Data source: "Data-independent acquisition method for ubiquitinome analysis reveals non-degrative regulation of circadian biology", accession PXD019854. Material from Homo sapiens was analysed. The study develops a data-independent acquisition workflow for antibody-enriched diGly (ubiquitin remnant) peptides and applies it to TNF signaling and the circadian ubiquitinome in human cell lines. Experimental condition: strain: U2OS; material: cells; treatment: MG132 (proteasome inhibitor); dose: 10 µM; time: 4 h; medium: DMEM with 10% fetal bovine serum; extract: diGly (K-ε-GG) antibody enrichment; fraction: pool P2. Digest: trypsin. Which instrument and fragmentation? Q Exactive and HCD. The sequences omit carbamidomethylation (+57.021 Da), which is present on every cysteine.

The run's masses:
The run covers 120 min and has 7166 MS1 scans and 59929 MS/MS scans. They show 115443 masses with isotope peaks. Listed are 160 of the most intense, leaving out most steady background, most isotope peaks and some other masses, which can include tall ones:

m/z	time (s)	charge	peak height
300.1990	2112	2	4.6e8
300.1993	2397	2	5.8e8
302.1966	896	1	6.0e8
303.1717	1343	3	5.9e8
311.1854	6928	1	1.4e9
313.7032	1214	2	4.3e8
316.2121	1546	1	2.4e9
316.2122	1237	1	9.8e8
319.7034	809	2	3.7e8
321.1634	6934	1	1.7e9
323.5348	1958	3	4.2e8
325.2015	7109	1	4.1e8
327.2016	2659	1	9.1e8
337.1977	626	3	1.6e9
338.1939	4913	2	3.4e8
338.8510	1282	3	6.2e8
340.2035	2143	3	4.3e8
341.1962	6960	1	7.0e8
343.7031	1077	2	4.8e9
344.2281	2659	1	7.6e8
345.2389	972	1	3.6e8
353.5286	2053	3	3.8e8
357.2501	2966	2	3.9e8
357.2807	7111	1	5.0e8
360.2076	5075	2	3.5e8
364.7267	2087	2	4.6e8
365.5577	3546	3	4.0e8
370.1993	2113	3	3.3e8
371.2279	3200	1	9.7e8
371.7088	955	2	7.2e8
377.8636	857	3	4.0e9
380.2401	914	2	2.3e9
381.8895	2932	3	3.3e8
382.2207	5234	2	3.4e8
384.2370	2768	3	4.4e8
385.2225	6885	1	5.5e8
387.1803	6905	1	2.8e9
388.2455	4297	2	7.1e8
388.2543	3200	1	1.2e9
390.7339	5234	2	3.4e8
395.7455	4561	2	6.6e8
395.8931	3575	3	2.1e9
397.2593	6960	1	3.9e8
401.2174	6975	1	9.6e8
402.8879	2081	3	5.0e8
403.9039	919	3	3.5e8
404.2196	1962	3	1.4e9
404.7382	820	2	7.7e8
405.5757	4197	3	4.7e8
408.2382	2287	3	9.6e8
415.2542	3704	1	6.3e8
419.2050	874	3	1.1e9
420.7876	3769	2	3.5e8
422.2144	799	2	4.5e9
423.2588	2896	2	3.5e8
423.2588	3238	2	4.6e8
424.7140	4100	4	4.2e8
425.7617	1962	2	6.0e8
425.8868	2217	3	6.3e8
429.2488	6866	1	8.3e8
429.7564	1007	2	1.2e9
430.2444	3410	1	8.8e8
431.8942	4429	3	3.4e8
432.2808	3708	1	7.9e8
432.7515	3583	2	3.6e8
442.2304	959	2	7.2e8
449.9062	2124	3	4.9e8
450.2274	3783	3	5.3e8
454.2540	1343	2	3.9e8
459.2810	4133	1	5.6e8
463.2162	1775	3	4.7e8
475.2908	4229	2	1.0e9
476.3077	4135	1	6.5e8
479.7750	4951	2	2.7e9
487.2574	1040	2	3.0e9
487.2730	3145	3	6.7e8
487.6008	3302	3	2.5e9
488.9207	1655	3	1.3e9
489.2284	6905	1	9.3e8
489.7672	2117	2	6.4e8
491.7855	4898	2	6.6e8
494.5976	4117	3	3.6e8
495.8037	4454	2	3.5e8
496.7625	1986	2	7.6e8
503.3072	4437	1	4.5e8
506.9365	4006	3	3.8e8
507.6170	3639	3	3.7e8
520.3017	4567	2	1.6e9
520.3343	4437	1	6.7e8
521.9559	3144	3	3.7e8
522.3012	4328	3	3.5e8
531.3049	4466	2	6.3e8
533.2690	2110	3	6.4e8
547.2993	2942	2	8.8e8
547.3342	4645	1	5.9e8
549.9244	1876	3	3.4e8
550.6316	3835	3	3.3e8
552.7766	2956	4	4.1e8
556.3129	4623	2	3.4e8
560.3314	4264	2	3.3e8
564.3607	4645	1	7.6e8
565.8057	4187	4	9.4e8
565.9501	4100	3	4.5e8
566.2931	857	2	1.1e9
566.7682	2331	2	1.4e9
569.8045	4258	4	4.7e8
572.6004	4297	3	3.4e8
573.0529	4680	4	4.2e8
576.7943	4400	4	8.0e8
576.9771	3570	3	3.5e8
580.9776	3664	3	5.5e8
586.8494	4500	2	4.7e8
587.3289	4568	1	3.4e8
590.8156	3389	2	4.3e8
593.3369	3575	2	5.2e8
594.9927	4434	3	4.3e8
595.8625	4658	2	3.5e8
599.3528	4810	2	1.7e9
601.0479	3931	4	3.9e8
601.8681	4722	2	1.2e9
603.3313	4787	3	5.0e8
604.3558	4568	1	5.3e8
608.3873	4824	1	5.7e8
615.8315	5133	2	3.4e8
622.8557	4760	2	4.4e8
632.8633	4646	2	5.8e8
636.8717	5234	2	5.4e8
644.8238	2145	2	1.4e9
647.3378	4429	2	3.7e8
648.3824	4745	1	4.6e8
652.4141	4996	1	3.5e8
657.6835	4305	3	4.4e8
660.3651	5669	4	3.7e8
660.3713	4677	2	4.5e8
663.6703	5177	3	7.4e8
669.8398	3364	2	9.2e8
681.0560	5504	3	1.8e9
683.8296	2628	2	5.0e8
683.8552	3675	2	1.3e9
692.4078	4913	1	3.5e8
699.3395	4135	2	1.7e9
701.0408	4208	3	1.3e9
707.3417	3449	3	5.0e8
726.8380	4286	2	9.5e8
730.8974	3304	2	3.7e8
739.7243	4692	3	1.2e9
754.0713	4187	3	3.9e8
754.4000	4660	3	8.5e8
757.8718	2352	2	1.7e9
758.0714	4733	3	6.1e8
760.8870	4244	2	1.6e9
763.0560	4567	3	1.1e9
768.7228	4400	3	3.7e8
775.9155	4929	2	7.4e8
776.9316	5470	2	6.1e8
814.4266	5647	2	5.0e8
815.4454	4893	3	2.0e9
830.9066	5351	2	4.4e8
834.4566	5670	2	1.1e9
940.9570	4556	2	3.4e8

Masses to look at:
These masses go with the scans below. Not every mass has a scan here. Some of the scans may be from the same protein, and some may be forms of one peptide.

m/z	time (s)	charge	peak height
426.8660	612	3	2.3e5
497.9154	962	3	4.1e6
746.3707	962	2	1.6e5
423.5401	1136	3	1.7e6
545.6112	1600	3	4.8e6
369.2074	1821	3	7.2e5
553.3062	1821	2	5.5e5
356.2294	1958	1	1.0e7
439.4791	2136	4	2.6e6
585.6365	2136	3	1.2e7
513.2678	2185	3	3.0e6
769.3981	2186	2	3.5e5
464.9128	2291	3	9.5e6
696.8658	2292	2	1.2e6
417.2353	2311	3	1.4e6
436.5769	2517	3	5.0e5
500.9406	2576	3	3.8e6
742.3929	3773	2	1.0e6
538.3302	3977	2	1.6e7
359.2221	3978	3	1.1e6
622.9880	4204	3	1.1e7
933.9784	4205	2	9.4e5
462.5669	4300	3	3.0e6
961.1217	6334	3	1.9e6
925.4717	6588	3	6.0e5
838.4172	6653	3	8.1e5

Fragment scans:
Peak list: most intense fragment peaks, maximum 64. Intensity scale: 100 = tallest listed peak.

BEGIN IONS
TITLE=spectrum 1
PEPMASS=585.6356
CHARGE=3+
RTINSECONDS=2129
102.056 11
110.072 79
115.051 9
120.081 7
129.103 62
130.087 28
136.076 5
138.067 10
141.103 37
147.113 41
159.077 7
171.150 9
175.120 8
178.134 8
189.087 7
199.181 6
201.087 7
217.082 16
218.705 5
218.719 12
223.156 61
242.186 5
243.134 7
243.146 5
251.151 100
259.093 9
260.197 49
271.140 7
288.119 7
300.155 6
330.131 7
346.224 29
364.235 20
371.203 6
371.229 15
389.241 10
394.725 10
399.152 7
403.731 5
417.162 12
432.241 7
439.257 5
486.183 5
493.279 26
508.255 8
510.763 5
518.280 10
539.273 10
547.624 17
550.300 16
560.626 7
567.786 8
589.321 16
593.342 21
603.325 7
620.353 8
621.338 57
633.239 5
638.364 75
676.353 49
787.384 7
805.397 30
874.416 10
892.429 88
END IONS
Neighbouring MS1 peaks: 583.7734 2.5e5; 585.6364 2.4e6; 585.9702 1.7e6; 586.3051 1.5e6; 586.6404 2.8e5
Shortlist: {"HLLEGAK(+114.04)SESAEELK": "confident"}
Source protein: Apolipoprotein L2 (APOL2, Q9BQE5)
Labelled peaks:
102.056,immonium E
110.072,immonium H
129.103,y1-H2O
130.087,y1-NH3
147.113,y1
159.077,SA internal
189.087,SE-CO internal
201.087,AE internal
217.082,SE internal
223.156,a2
242.186,y2-H2O
243.134,LE internal
251.151,b2
259.093,EE internal
260.197,y2
288.119,ESA internal
300.155,LEG internal
330.131,AEE internal
346.224,b3-H2O
364.235,b3
371.203,GAK(+114.04) internal
371.229,y3-H2O
389.241,y3
417.162,ESAE internal
432.241,b7^2
493.279,b4
518.280,y4
550.300,b5
567.786,y9^2
589.321,y5
593.342,a6
603.325,b6-H2O
621.338,b6
676.353,y6
787.384,y7-H2O
805.397,y7
874.416,y8-H2O
892.429,y8

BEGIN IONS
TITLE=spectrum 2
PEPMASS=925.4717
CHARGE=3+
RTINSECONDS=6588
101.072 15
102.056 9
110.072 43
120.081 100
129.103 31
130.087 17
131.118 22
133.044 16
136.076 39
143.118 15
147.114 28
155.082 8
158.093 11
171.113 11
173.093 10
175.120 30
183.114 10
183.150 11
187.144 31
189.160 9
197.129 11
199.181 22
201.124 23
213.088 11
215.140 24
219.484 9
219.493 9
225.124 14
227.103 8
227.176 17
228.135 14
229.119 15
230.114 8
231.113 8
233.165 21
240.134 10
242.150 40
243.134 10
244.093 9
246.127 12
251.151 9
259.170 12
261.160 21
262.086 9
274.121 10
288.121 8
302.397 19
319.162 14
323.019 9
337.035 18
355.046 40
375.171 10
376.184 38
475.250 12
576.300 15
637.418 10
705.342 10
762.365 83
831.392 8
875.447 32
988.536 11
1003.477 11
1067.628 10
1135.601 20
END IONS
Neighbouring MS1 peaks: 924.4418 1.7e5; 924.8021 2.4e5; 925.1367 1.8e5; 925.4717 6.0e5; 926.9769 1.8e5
Shortlist: not identified

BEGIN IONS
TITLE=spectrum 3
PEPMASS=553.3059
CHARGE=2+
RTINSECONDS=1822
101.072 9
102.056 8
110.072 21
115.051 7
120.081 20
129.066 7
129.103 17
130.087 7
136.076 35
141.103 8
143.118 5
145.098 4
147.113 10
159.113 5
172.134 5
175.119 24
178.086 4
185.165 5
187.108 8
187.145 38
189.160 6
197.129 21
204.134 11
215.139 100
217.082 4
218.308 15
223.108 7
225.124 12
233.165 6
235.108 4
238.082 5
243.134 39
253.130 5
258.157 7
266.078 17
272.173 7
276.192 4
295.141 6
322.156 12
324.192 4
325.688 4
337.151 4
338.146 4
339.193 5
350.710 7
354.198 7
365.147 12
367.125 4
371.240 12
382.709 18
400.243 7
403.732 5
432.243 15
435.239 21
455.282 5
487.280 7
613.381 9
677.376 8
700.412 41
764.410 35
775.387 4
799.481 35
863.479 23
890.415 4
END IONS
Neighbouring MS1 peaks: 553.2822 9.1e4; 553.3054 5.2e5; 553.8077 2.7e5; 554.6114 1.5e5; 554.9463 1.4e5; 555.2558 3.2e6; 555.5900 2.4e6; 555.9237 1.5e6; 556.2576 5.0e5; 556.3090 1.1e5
Shortlist: {"EIVSK(+114.04)LM(+15.99)R": "confident"}
Source protein: tRNA (guanine(37)-N(1))-methyltransferase (TRMT5, Q32P41)
Labelled peaks:
102.056,a1
175.119,y1
215.139,a2
225.124,b2-H2O
243.134,b2
258.157,y2-CH4SO
322.156,y2
324.192,b3-H2O
339.193,y4^2
350.710,y5-CH4SO^2
371.240,y3-CH4SO
382.709,y5^2
400.243,y6-CH4SO^2
432.243,y6^2
435.239,y3
613.381,y4-CH4SO
677.376,y4
700.412,y5-CH4SO
764.410,y5
799.481,y6-CH4SO
863.479,y6

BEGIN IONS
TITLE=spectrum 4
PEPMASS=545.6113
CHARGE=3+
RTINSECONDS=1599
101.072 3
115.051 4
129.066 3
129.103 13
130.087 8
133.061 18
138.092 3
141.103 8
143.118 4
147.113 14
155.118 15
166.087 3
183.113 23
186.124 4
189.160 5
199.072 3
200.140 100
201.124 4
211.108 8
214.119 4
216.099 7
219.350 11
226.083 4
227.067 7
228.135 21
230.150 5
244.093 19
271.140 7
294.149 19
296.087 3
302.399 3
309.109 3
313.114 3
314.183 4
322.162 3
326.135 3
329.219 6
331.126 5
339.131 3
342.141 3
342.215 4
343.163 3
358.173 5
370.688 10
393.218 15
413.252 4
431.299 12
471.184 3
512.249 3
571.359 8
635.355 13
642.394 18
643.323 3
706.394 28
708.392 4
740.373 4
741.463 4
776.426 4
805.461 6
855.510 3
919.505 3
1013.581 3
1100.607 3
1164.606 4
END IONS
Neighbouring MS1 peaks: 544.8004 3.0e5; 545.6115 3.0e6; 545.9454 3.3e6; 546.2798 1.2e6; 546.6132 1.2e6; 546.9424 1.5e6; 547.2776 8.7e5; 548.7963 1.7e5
Shortlist: {"NLDQSGTNVAK(+114.04)VM(+15.99)K": "confident"}
Source protein: Apolipoprotein L2 (APOL2, Q9BQE5)
Labelled peaks:
101.072,immonium Q
129.103,y1-H2O
130.087,y1-NH3
147.113,y1
186.124,NV-CO internal
200.140,a2
211.108,b2-NH3
214.119,NV internal
216.099,QS internal
228.135,b2
230.150,y2-CH4SO
244.093,DQ internal
294.149,y2
313.114,DQS-H2O internal
314.183,AK(+114.04) internal
326.135,b3-NH3
329.219,y3-CH4SO
331.126,DQS internal
342.215,K(+114.04)V internal
343.163,b3
393.218,y3
413.252,VAK(+114.04) internal
571.359,y4-CH4SO
635.355,y4
642.394,y5-CH4SO
706.394,y5
741.463,y6-CH4SO
805.461,y6
855.510,y7-CH4SO
919.505,y7
1013.581,y9-CH4SO
1100.607,y10-CH4SO
1164.606,y10

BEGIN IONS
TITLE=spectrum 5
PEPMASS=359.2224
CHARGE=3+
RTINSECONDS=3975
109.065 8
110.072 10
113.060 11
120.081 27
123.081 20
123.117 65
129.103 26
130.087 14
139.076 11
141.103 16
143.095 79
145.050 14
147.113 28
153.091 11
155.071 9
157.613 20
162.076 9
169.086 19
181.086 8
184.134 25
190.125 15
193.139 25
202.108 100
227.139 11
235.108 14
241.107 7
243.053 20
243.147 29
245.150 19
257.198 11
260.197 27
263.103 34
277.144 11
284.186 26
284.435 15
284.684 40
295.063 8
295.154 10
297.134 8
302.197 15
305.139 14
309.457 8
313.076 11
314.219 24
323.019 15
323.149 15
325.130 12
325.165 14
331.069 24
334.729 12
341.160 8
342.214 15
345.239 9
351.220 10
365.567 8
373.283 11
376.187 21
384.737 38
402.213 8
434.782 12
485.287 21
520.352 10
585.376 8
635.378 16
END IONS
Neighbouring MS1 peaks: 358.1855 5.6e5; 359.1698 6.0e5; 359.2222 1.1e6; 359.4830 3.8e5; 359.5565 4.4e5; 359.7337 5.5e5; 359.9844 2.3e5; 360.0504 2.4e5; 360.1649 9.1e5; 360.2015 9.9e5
Shortlist: {"K(+114.04)VVDFLLK": "fairly confident"}
Source protein: Lysophosphatidylcholine acyltransferase 1 (LPCAT1, Q8NF37)
Labelled peaks:
120.081,immonium F
129.103,y1-H2O
130.087,y1-NH3
147.113,y1
260.197,y2
314.219,a2
342.214,b2
373.283,y3
520.352,y4
635.378,y5

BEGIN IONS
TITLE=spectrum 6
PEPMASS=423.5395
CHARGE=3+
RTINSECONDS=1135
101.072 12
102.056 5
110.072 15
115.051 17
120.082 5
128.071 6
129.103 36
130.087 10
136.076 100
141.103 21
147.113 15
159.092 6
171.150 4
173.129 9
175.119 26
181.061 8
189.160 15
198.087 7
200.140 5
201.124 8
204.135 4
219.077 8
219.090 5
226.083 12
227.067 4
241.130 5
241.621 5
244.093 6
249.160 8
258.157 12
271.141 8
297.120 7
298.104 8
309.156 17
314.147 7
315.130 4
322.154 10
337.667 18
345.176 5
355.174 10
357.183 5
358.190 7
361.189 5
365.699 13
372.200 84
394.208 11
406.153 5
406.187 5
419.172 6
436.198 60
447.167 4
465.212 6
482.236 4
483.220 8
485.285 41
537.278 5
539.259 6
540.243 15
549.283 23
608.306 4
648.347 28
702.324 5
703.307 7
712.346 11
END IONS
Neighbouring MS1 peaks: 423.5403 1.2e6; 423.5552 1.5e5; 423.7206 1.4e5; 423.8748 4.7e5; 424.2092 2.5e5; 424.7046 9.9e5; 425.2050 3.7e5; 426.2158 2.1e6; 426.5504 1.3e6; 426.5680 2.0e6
Shortlist: {"QDAK(+114.04)YLNM(+15.99)R": "confident"}
Source protein: Vesicle-trafficking protein SEC22b (SEC22B, O75396)
Labelled peaks:
101.072,a1
136.076,immonium Y
175.119,y1
226.083,b2-H2O
227.067,b2-NH3
244.093,b2
258.157,y2-CH4SO
297.120,b3-H2O
298.104,b3-NH3
315.130,b3
322.154,y2
372.200,y3-CH4SO
419.172,y3-NH3
436.198,y3
485.285,y4-CH4SO
539.259,b4-H2O
540.243,b4-NH3
549.283,y4
648.347,y5-CH4SO
702.324,b5-H2O
703.307,b5-NH3
712.346,y5

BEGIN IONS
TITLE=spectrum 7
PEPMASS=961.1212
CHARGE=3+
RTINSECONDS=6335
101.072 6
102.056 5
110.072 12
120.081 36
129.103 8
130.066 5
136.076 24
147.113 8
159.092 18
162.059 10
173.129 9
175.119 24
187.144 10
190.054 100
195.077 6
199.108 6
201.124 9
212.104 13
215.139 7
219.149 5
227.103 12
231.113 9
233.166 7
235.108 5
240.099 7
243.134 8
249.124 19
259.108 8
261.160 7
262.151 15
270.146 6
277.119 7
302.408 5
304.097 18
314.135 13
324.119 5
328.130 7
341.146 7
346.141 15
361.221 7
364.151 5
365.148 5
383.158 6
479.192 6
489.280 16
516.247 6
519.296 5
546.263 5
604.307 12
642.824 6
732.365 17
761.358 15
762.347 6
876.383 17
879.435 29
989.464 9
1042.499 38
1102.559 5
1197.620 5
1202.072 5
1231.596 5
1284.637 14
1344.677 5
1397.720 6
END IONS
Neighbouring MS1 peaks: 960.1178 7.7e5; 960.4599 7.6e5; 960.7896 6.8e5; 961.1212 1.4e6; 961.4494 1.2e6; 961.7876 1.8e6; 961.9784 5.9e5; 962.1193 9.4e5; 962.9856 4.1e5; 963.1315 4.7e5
Shortlist: {"(+42.01)-M(+15.99)NPESSIFIEDYLK(+114.04)YFQDQVSR": "confident"}
Source protein: Apolipoprotein L2 (APOL2, Q9BQE5)
Labelled peaks:
101.072,immonium Q
102.056,immonium E
120.081,immonium F
136.076,immonium Y
162.059,a1
173.129,SI-CO internal
175.119,y1
190.054,b1
199.108,PE-CO internal
201.124,SI internal
212.104,NP internal
215.139,IE-CO internal
227.103,PE internal
233.166,IF-CO internal
240.099,b2-CH4SO
243.134,IE internal
261.160,IF internal
262.151,y2
304.097,b2
314.135,PES internal
341.146,NPE internal
361.221,y3
489.280,y4
519.296,YLK(+114.04) internal
604.307,y5
642.824,y9^2
732.365,y6
879.435,y7
1042.499,y8
1284.637,y9
1397.720,y10

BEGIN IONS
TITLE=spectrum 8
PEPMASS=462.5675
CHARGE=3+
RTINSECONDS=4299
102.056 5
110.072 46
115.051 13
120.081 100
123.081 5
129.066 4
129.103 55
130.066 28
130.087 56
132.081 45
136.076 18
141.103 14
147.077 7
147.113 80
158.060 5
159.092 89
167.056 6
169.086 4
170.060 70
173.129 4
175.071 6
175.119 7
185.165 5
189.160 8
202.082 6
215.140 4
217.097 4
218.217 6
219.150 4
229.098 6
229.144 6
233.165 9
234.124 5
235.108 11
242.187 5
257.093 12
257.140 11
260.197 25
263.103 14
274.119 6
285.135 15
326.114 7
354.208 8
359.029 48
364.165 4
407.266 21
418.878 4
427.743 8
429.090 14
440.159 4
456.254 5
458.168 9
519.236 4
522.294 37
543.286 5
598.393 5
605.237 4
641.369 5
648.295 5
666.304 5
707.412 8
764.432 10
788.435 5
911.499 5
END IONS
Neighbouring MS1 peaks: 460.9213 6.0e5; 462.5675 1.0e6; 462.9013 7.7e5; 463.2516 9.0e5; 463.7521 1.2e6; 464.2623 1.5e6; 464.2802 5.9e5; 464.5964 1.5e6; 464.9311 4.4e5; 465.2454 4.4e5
Shortlist: {"WSSNFK(+114.04)DFLK": "confident"}
Source protein: STE20-like serine/threonine-protein kinase (SLK, Q9H2G2)
Labelled peaks:
120.081,immonium F
129.103,y1-H2O
130.087,y1-NH3
147.077,SS-CO internal
147.113,y1
159.092,immonium W
175.071,SS internal
202.082,SN internal
235.108,DF-CO internal
242.187,y2-H2O
260.197,y2
263.103,DF internal
274.119,b2
407.266,y3
456.254,y6^2
458.168,b4-NH3
522.294,y4
605.237,b5-NH3
764.432,y5
911.499,y6
Probable co-eluting peptide: HFFSFLK (2+, m/z 463.25): b2 285.135, b4 519.236, y5 641.369, b5 666.304, y6 788.435

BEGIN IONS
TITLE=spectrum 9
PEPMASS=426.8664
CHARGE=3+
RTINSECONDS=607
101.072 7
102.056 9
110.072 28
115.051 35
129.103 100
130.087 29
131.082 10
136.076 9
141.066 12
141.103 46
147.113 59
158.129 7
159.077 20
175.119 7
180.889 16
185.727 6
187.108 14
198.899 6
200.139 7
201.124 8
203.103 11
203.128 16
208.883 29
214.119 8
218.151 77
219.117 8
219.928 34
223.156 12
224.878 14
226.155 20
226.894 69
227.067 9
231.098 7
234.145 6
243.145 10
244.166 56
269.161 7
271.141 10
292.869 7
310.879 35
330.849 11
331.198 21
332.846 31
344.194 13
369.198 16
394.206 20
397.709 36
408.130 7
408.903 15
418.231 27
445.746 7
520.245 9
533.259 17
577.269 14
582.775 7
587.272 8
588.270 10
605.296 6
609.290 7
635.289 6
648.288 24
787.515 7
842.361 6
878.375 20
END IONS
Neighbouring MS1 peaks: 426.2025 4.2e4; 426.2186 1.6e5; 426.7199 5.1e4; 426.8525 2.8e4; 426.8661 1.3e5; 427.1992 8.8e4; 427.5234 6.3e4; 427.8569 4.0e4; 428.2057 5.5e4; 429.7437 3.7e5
Shortlist: {"TGK(+114.04)TEDDSSPK": "confident"}
Source protein: Monocarboxylate transporter 2 (SLC16A7, O60669)
Labelled peaks:
102.056,immonium E
129.103,y1-H2O
130.087,y1-NH3
131.082,a2
141.066,b2-H2O
147.113,y1
159.077,b2
226.155,y2-H2O
244.166,y2
331.198,y3
418.231,y4
533.259,y5
648.288,y6
878.375,y8

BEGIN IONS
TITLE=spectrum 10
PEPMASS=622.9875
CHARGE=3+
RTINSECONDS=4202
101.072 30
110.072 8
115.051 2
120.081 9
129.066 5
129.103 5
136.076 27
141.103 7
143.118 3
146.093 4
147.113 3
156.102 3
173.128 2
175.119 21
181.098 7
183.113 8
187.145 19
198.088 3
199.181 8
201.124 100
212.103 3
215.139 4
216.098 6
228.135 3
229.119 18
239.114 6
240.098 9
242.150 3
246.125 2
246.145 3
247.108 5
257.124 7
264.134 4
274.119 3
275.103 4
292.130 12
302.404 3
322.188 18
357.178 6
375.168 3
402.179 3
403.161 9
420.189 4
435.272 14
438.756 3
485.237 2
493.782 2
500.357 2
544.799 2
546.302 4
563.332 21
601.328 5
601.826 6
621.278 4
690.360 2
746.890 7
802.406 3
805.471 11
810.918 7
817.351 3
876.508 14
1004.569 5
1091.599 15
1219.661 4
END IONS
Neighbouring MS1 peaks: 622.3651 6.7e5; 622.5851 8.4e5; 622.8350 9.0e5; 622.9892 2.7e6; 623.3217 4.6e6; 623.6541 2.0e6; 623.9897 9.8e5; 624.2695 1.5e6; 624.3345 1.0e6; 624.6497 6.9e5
Shortlist: {"DLQQYQSQAK(+114.04)QLFR": "confident"}
Source protein: Vesicle-trafficking protein SEC22b (SEC22B, O75396)
Labelled peaks:
101.072,immonium Q
120.081,immonium F
136.076,immonium Y
175.119,y1
198.088,QS-H2O internal
201.124,a2
216.098,QS internal
229.119,b2
242.150,LQ internal
257.124,QQ internal
264.134,QY-CO internal
292.130,QY internal
322.188,y2
357.178,b3
420.189,QQY internal
435.272,y3
438.756,y6^2
485.237,b4
546.302,y8^2
563.332,y4
601.328,y9-H2O^2
601.826,y9-H2O^2 iso1
746.890,y11-H2O^2
805.471,y5
810.918,y12-H2O^2
876.508,y6
1004.569,y7
1091.599,y8
1219.661,y9

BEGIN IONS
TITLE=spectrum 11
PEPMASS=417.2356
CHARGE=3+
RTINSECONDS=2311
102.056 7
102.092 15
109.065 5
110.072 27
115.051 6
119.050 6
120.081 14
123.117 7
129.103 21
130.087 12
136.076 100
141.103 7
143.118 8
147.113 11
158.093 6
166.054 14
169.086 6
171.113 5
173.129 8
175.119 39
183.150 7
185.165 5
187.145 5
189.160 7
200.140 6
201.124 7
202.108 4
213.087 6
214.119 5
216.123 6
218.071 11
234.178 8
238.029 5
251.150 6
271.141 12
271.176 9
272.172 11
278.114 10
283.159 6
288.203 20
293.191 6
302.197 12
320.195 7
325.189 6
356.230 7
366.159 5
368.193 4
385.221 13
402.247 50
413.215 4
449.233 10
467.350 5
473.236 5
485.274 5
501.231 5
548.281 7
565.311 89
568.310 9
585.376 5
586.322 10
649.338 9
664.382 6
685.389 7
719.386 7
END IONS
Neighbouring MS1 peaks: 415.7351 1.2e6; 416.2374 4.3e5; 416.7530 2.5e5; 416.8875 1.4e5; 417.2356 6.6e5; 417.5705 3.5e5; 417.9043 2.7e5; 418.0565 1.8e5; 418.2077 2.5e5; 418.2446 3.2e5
Shortlist: {"LK(+114.04)ETVYNLR": "confident"}
Source protein: Golgi integral membrane protein 4 (GOLIM4, O00461)
Labelled peaks:
102.056,immonium E
136.076,immonium Y
158.093,y1-NH3
173.129,TV-CO internal
175.119,y1
201.124,TV internal
271.176,y2-NH3
278.114,YN internal
283.159,y4^2
288.203,y2
356.230,b2
385.221,y3-NH3
402.247,y3
473.236,b7-NH3^2
485.274,b3
548.281,y4-NH3
565.311,y4
568.310,b4-H2O
586.322,b4
664.382,y5
685.389,b5

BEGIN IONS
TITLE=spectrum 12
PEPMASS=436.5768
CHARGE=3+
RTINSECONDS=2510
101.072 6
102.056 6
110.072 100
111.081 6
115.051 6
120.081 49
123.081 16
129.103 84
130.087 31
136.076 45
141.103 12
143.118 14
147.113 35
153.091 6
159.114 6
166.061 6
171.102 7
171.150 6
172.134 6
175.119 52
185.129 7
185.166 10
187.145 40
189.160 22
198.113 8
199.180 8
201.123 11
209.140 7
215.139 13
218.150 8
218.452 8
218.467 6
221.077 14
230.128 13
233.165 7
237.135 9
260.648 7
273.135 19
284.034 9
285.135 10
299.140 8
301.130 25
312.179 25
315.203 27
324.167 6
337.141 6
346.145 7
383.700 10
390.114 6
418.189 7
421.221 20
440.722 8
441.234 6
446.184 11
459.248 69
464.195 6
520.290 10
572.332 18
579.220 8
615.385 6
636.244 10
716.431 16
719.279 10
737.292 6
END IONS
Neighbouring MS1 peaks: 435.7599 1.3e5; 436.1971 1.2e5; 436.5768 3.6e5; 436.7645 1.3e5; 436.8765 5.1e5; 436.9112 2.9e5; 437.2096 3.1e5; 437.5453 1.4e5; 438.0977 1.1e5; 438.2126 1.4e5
Shortlist: {"PSVHVVM(+15.99)NLPAK": "confident"}
Source protein: tRNA (guanine(37)-N(1))-methyltransferase (TRMT5, Q32P41)
Labelled peaks:
110.072,immonium H
129.103,y1-H2O
130.087,y1-NH3
147.113,y1
201.123,y2-NH3
218.150,y2
260.648,b5^2
315.203,y3
324.167,SVH internal
383.700,b7^2
421.221,b4
440.722,b8^2
520.290,b5

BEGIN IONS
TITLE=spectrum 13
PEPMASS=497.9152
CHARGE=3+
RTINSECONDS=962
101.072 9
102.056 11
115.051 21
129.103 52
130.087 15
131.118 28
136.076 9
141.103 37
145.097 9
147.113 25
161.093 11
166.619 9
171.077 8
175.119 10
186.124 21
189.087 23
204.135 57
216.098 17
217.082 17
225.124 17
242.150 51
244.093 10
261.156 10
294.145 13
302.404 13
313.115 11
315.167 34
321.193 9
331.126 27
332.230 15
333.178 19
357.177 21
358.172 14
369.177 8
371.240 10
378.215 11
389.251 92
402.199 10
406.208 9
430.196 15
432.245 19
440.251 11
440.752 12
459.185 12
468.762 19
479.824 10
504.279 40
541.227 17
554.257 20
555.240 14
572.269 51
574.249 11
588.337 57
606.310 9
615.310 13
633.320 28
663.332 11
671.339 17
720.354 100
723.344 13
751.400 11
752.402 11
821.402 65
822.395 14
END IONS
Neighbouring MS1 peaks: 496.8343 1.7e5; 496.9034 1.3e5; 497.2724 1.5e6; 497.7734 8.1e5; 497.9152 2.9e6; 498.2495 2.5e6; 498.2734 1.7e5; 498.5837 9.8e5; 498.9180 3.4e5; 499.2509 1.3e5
Shortlist: {"IQDTNVTSEDK(+114.04)K": "confident"}
Source protein: HAUS augmin-like complex subunit 4 (HAUS4, Q9H6D7)
Labelled peaks:
101.072,immonium Q
102.056,immonium E
129.103,y1-H2O
130.087,y1-NH3
147.113,y1
161.093,TS-CO internal
171.077,TS-H2O internal
189.087,TS internal
216.098,TN internal
217.082,DT internal
225.124,b2-NH3
242.150,b2
244.093,QD internal
313.115,DTN-H2O internal
315.167,TNV internal
331.126,DTN internal
357.177,b3
358.172,DK(+114.04) internal
371.240,y2-H2O
389.251,y2
402.199,y6-H2O^2
430.196,DTNV internal
459.185,QDTN internal
504.279,y3
554.257,b5-H2O
555.240,b5-NH3
572.269,b5
574.249,SEDK(+114.04) internal
615.310,y4-H2O
633.320,y4
671.339,b6
720.354,y5
821.402,y6

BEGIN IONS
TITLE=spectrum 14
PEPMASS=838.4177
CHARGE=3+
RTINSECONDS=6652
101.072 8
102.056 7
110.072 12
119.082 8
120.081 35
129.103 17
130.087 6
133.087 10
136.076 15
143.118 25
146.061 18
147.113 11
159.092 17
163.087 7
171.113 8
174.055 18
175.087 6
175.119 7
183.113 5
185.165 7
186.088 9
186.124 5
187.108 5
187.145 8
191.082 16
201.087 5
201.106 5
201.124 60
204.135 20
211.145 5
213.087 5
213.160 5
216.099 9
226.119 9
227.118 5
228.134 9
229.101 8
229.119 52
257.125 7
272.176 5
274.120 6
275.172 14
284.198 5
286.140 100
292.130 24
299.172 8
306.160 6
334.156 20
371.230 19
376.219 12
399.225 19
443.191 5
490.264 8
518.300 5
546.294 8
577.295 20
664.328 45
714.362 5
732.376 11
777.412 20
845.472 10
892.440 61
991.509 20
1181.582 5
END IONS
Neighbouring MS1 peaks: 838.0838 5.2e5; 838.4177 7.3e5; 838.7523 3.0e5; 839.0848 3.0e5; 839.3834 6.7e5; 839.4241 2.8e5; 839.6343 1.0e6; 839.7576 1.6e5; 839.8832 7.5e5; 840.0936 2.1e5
Shortlist: no peptide assigned

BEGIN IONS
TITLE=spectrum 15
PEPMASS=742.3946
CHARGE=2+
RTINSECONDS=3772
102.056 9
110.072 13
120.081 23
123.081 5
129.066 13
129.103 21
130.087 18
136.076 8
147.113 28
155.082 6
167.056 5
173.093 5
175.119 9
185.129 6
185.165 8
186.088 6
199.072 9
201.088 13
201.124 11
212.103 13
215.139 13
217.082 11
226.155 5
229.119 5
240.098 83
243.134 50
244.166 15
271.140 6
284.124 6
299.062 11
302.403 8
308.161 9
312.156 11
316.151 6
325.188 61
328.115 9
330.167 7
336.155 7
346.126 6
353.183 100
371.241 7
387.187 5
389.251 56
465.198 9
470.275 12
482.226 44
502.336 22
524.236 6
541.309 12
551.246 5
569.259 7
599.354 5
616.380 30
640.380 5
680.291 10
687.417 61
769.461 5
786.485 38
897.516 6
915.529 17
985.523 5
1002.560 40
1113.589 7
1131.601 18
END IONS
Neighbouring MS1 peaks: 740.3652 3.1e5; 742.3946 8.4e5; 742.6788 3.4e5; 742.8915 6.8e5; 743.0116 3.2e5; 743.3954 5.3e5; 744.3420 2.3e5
Shortlist: {"(-17.03)-QQIESEVANLK(+114.04)K": "confident"}
Source protein: COP9 signalosome complex subunit 7a (COPS7A, Q9UBW8)
Labelled peaks:
102.056,immonium E
129.103,y1-H2O
130.087,y1-NH3
147.113,y1
186.088,AN internal
199.072,ES-H2O internal
201.124,EV-CO internal
212.103,a2
215.139,IE-CO internal
217.082,ES internal
229.119,EV internal
240.098,b2
243.134,IE internal
312.156,IES-H2O internal
316.151,SEV internal
325.188,a3
328.115,ESE-H2O internal
330.167,IES internal
336.155,b3-NH3
346.126,ESE internal
353.183,b3
371.241,y2-H2O
387.187,SEVA internal
389.251,y2
465.198,b4-NH3
470.275,NLK(+114.04) internal
482.226,b4
502.336,y3
541.309,ANLK(+114.04) internal
551.246,b5-H2O
569.259,b5
599.354,y4-NH3
616.380,y4
680.291,b6-H2O
687.417,y5
769.461,y6-NH3
786.485,y6
897.516,y7-H2O
915.529,y7
1002.560,y8
1113.589,y9-H2O
1131.601,y9

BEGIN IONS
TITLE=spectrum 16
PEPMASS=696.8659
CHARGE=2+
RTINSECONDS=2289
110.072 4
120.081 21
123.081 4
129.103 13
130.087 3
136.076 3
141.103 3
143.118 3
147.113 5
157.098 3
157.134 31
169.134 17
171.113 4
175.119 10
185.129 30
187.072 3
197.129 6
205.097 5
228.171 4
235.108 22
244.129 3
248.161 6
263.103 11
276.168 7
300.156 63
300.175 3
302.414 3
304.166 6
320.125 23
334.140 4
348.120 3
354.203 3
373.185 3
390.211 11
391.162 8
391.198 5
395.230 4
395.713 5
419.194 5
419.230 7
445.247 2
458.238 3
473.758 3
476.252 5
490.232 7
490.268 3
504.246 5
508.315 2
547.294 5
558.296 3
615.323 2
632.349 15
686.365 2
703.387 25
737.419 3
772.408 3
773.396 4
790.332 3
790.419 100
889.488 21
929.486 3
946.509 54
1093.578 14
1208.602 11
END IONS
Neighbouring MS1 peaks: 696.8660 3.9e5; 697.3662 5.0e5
Shortlist: {"LADFGVSAK(+114.04)NTR": "confident"}
Source protein: STE20-like serine/threonine-protein kinase (SLK, Q9H2G2)
Labelled peaks:
120.081,immonium F
129.103,GV-CO internal
157.098,GV internal
157.134,a2
175.119,y1
185.129,b2
187.072,AD internal
205.097,FG internal
235.108,DF-CO internal
244.129,GVS internal
263.103,DF internal
276.168,y2
300.156,b3
304.166,FGV internal
320.125,DFG internal
334.140,ADF internal
373.185,y3-NH3
390.211,y3
391.162,ADFG internal
391.198,FGVS internal
395.713,y6^2
419.194,DFGV internal
445.247,y7^2
458.238,K(+114.04)NT internal
473.758,y8^2
476.252,a5
504.246,b5
547.294,y9^2
615.323,y4-NH3
632.349,y4
686.365,y5-NH3
703.387,y5
772.408,y6-H2O
773.396,y6-NH3
790.419,y6
889.488,y7
929.486,y8-NH3
946.509,y8
1093.578,y9
1208.602,y10

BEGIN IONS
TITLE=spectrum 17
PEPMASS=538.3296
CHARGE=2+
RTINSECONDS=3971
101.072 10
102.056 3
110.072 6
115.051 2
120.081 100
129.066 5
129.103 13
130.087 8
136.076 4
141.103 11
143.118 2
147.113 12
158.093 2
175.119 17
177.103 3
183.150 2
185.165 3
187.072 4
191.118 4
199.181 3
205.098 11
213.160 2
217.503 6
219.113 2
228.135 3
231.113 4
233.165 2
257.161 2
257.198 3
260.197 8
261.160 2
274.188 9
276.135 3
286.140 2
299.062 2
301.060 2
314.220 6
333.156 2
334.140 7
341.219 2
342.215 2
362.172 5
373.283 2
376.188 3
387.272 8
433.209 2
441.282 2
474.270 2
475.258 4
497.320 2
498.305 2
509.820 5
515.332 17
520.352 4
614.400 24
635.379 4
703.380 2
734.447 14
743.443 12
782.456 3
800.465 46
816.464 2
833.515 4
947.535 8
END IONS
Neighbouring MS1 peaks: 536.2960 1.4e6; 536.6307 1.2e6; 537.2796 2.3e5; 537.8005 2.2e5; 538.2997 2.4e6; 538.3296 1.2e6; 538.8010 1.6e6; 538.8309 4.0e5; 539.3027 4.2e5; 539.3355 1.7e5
Same neutral mass as scan 5, in a different charge state and at about the same time. The peaks in common include scan 5's b2, y1, y2, y3, y4 and y5.
Shortlist: {"K(+114.04)VVDFLLK": "confident"}
Source protein: Lysophosphatidylcholine acyltransferase 1 (LPCAT1, Q8NF37)
Labelled peaks:
120.081,immonium F
129.103,y1-H2O
130.087,y1-NH3
147.113,y1
260.197,y2
314.220,a2
342.215,b2
362.172,VDF internal
373.283,y3
376.188,DFL internal
441.282,b3
475.258,VDFL internal
520.352,y4
635.379,y5
703.380,b5
734.447,y6
816.464,b6
833.515,y7
Probable co-eluting peptide: GAFGEVQLVR (2+, m/z 538.30): b2 129.066, y1 175.119, y2 274.188, b3 276.135, b4 333.156, y3 387.272, y4 515.332, y5 614.400, y6 743.443, y7 800.465, y8 947.535

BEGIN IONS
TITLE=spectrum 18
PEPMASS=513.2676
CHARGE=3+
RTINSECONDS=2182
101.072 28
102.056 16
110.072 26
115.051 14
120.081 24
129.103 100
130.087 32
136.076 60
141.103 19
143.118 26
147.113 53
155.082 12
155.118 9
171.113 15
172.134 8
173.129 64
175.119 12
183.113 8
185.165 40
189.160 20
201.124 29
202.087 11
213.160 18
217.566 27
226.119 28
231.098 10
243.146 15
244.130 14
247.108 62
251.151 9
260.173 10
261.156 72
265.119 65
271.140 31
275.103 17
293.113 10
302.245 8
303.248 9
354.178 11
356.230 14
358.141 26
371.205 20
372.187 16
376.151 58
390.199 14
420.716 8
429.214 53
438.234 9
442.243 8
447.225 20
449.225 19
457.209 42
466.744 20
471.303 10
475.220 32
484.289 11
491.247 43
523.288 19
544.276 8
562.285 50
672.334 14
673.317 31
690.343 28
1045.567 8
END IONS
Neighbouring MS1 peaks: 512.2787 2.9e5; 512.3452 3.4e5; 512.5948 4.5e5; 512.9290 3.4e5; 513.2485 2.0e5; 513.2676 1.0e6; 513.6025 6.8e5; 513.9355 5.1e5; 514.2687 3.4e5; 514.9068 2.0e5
Shortlist: {"EYTVLK(+114.04)QATENK": "confident"}
Source protein: HAUS augmin-like complex subunit 4 (HAUS4, Q9H6D7)
Labelled peaks:
101.072,immonium Q
102.056,a1
129.103,y1-H2O
130.087,y1-NH3
136.076,immonium Y
147.113,y1
173.129,TV-CO internal
183.113,TV-H2O internal
185.165,VL-CO internal
201.124,TV internal
213.160,VL internal
231.098,TE internal
243.146,y2-H2O
244.130,y2-NH3
261.156,y2
265.119,a2
275.103,b2-H2O
293.113,b2
356.230,LK(+114.04) internal
371.205,K(+114.04)Q internal
372.187,y3-H2O
376.151,b3-H2O
390.199,y3
442.243,K(+114.04)QA internal
466.744,y7^2
475.220,b4-H2O
484.289,LK(+114.04)Q internal
491.247,y4
523.288,y8^2
544.276,y5-H2O
562.285,y5
672.334,y6-H2O
673.317,y6-NH3
690.343,y6
1045.567,y8

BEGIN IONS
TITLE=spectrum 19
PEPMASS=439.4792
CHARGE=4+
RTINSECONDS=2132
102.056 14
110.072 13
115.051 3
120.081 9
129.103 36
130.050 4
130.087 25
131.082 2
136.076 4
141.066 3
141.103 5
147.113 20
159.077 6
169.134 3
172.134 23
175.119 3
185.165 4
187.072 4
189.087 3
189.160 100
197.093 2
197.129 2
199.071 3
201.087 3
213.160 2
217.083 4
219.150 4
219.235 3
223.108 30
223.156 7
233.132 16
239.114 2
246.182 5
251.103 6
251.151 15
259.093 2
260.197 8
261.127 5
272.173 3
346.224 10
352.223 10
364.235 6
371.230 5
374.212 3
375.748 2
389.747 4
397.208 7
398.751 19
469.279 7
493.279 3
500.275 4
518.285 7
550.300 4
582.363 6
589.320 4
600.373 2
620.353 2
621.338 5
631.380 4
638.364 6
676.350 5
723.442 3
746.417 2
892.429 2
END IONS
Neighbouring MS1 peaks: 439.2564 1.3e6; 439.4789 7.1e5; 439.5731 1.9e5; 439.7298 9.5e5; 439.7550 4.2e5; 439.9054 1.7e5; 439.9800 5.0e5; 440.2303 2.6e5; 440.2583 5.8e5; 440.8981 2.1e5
Same neutral mass as scan 1, in a different charge state and at about the same time. Recurring here: scan 1's b5, b6, y1, y2, y4, y5, y6 and y8.
Shortlist: {"HLLEGAK(+114.04)SESAEELK": "confident"}
Source protein: Apolipoprotein L2 (APOL2, Q9BQE5)
Labelled peaks:
102.056,immonium E
110.072,immonium H
129.103,y1-H2O
130.087,y1-NH3
147.113,y1
223.156,a2
251.151,b2
260.197,y2
346.224,b3-H2O
364.235,b3
371.230,y3-H2O
493.279,b4
500.275,y4-H2O
518.285,y4
550.300,b5
589.320,y5
621.338,b6
676.350,y6
892.429,y8

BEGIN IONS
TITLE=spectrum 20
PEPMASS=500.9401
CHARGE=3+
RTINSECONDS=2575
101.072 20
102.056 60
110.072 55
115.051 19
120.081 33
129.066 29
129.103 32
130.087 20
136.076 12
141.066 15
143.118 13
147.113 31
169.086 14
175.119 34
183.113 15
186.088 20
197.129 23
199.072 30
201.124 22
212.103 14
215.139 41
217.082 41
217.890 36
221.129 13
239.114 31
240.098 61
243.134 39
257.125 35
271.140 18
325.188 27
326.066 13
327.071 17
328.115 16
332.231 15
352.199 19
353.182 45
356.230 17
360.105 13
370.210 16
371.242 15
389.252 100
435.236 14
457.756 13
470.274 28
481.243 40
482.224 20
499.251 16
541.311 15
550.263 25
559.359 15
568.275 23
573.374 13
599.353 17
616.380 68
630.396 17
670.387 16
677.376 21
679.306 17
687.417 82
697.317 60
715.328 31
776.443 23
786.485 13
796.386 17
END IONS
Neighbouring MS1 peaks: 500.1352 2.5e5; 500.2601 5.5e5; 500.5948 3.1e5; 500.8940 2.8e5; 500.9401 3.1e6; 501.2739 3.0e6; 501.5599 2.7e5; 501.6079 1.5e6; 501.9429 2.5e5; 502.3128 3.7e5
Relative to scan 15, the neutral mass is about 17.02 Da heavier. Shared peaks include scan 15's y1, y2, y4, y5 and y6. Moved by the same mass: that scan's b2 to 257.125, b3 to 370.210, b4 to 499.251.
Shortlist: {"QQIESEVANLK(+114.04)K": "confident"}
Source protein: COP9 signalosome complex subunit 7a (COPS7A, Q9UBW8)
Labelled peaks:
101.072,a1
102.056,immonium E
129.103,y1-H2O
130.087,y1-NH3
147.113,y1
186.088,AN internal
199.072,ES-H2O internal
215.139,IE-CO internal
217.082,ES internal
239.114,b2-H2O
240.098,b2-NH3
243.134,IE internal
257.125,b2
352.199,b3-H2O
353.182,b3-NH3
356.230,LK(+114.04) internal
370.210,b3
371.242,y2-H2O
389.252,y2
470.274,NLK(+114.04) internal
481.243,b4-H2O
482.224,b4-NH3
499.251,b4
541.311,ANLK(+114.04) internal
568.275,b5-H2O
599.353,y4-NH3
616.380,y4
670.387,y5-NH3
687.417,y5
697.317,b6-H2O
715.328,b6
786.485,y6
796.386,b7-H2O

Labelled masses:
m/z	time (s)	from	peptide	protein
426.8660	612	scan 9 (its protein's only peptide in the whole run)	TGK(+114.04)TEDDSSPK	SLC16A7 (rests on one peptide)
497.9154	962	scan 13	IQDTNVTSEDK(+114.04)K	HAUS4
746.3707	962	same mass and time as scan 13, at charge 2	IQDTNVTSEDK(+114.04)K	HAUS4
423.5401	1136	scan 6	QDAK(+114.04)YLNM(+15.99)R	SEC22B
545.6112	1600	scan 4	NLDQSGTNVAK(+114.04)VM(+15.99)K	APOL2
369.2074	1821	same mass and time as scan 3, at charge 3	EIVSK(+114.04)LM(+15.99)R	TRMT5
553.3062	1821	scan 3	EIVSK(+114.04)LM(+15.99)R	TRMT5
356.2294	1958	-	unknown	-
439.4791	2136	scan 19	HLLEGAK(+114.04)SESAEELK	APOL2
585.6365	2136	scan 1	HLLEGAK(+114.04)SESAEELK	APOL2
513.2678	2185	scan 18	EYTVLK(+114.04)QATENK	HAUS4
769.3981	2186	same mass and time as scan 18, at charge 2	EYTVLK(+114.04)QATENK	HAUS4
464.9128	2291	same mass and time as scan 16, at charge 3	LADFGVSAK(+114.04)NTR	SLK
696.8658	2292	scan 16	LADFGVSAK(+114.04)NTR	SLK
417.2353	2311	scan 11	LK(+114.04)ETVYNLR	GOLIM4
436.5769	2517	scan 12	PSVHVVM(+15.99)NLPAK	TRMT5
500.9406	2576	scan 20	QQIESEVANLK(+114.04)K	COPS7A
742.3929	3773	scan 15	(-17.03)-QQIESEVANLK(+114.04)K	COPS7A
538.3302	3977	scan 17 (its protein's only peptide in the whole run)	K(+114.04)VVDFLLK	LPCAT1 (rests on one peptide)
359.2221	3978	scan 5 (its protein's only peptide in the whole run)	K(+114.04)VVDFLLK	LPCAT1 (rests on one peptide)
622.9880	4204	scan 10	DLQQYQSQAK(+114.04)QLFR	SEC22B
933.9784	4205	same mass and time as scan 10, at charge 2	DLQQYQSQAK(+114.04)QLFR	SEC22B
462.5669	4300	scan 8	WSSNFK(+114.04)DFLK	SLK
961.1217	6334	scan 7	(+42.01)-M(+15.99)NPESSIFIEDYLK(+114.04)YFQDQVSR	APOL2
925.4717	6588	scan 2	unknown	-
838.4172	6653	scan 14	unknown	-

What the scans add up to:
- Scans 1, 4, 7 and 19: 3 peptides of Apolipoprotein L2 (APOL2, Q9BQE5). These scans cover residues 1-22, 183-196 and 297-311 of its 337 residues.
- Scans 3 and 12: 2 peptides of tRNA (guanine(37)-N(1))-methyltransferase (TRMT5, Q32P41). These scans cover residues 104-111 and 380-391 of its 509 residues.
- Scans 6 and 10: 2 peptides of Vesicle-trafficking protein SEC22b (SEC22B, O75396). These scans cover residues 29-42 and 182-190 of its 215 residues.
- Scans 8 and 16: 2 peptides of STE20-like serine/threonine-protein kinase (SLK, Q9H2G2). These scans cover residues 171-182 and 261-270 of its 1235 residues.
- Scans 13 and 18: 2 peptides of HAUS augmin-like complex subunit 4 (HAUS4, Q9H6D7). These scans cover residues 99-110 and 340-351 of its 363 residues.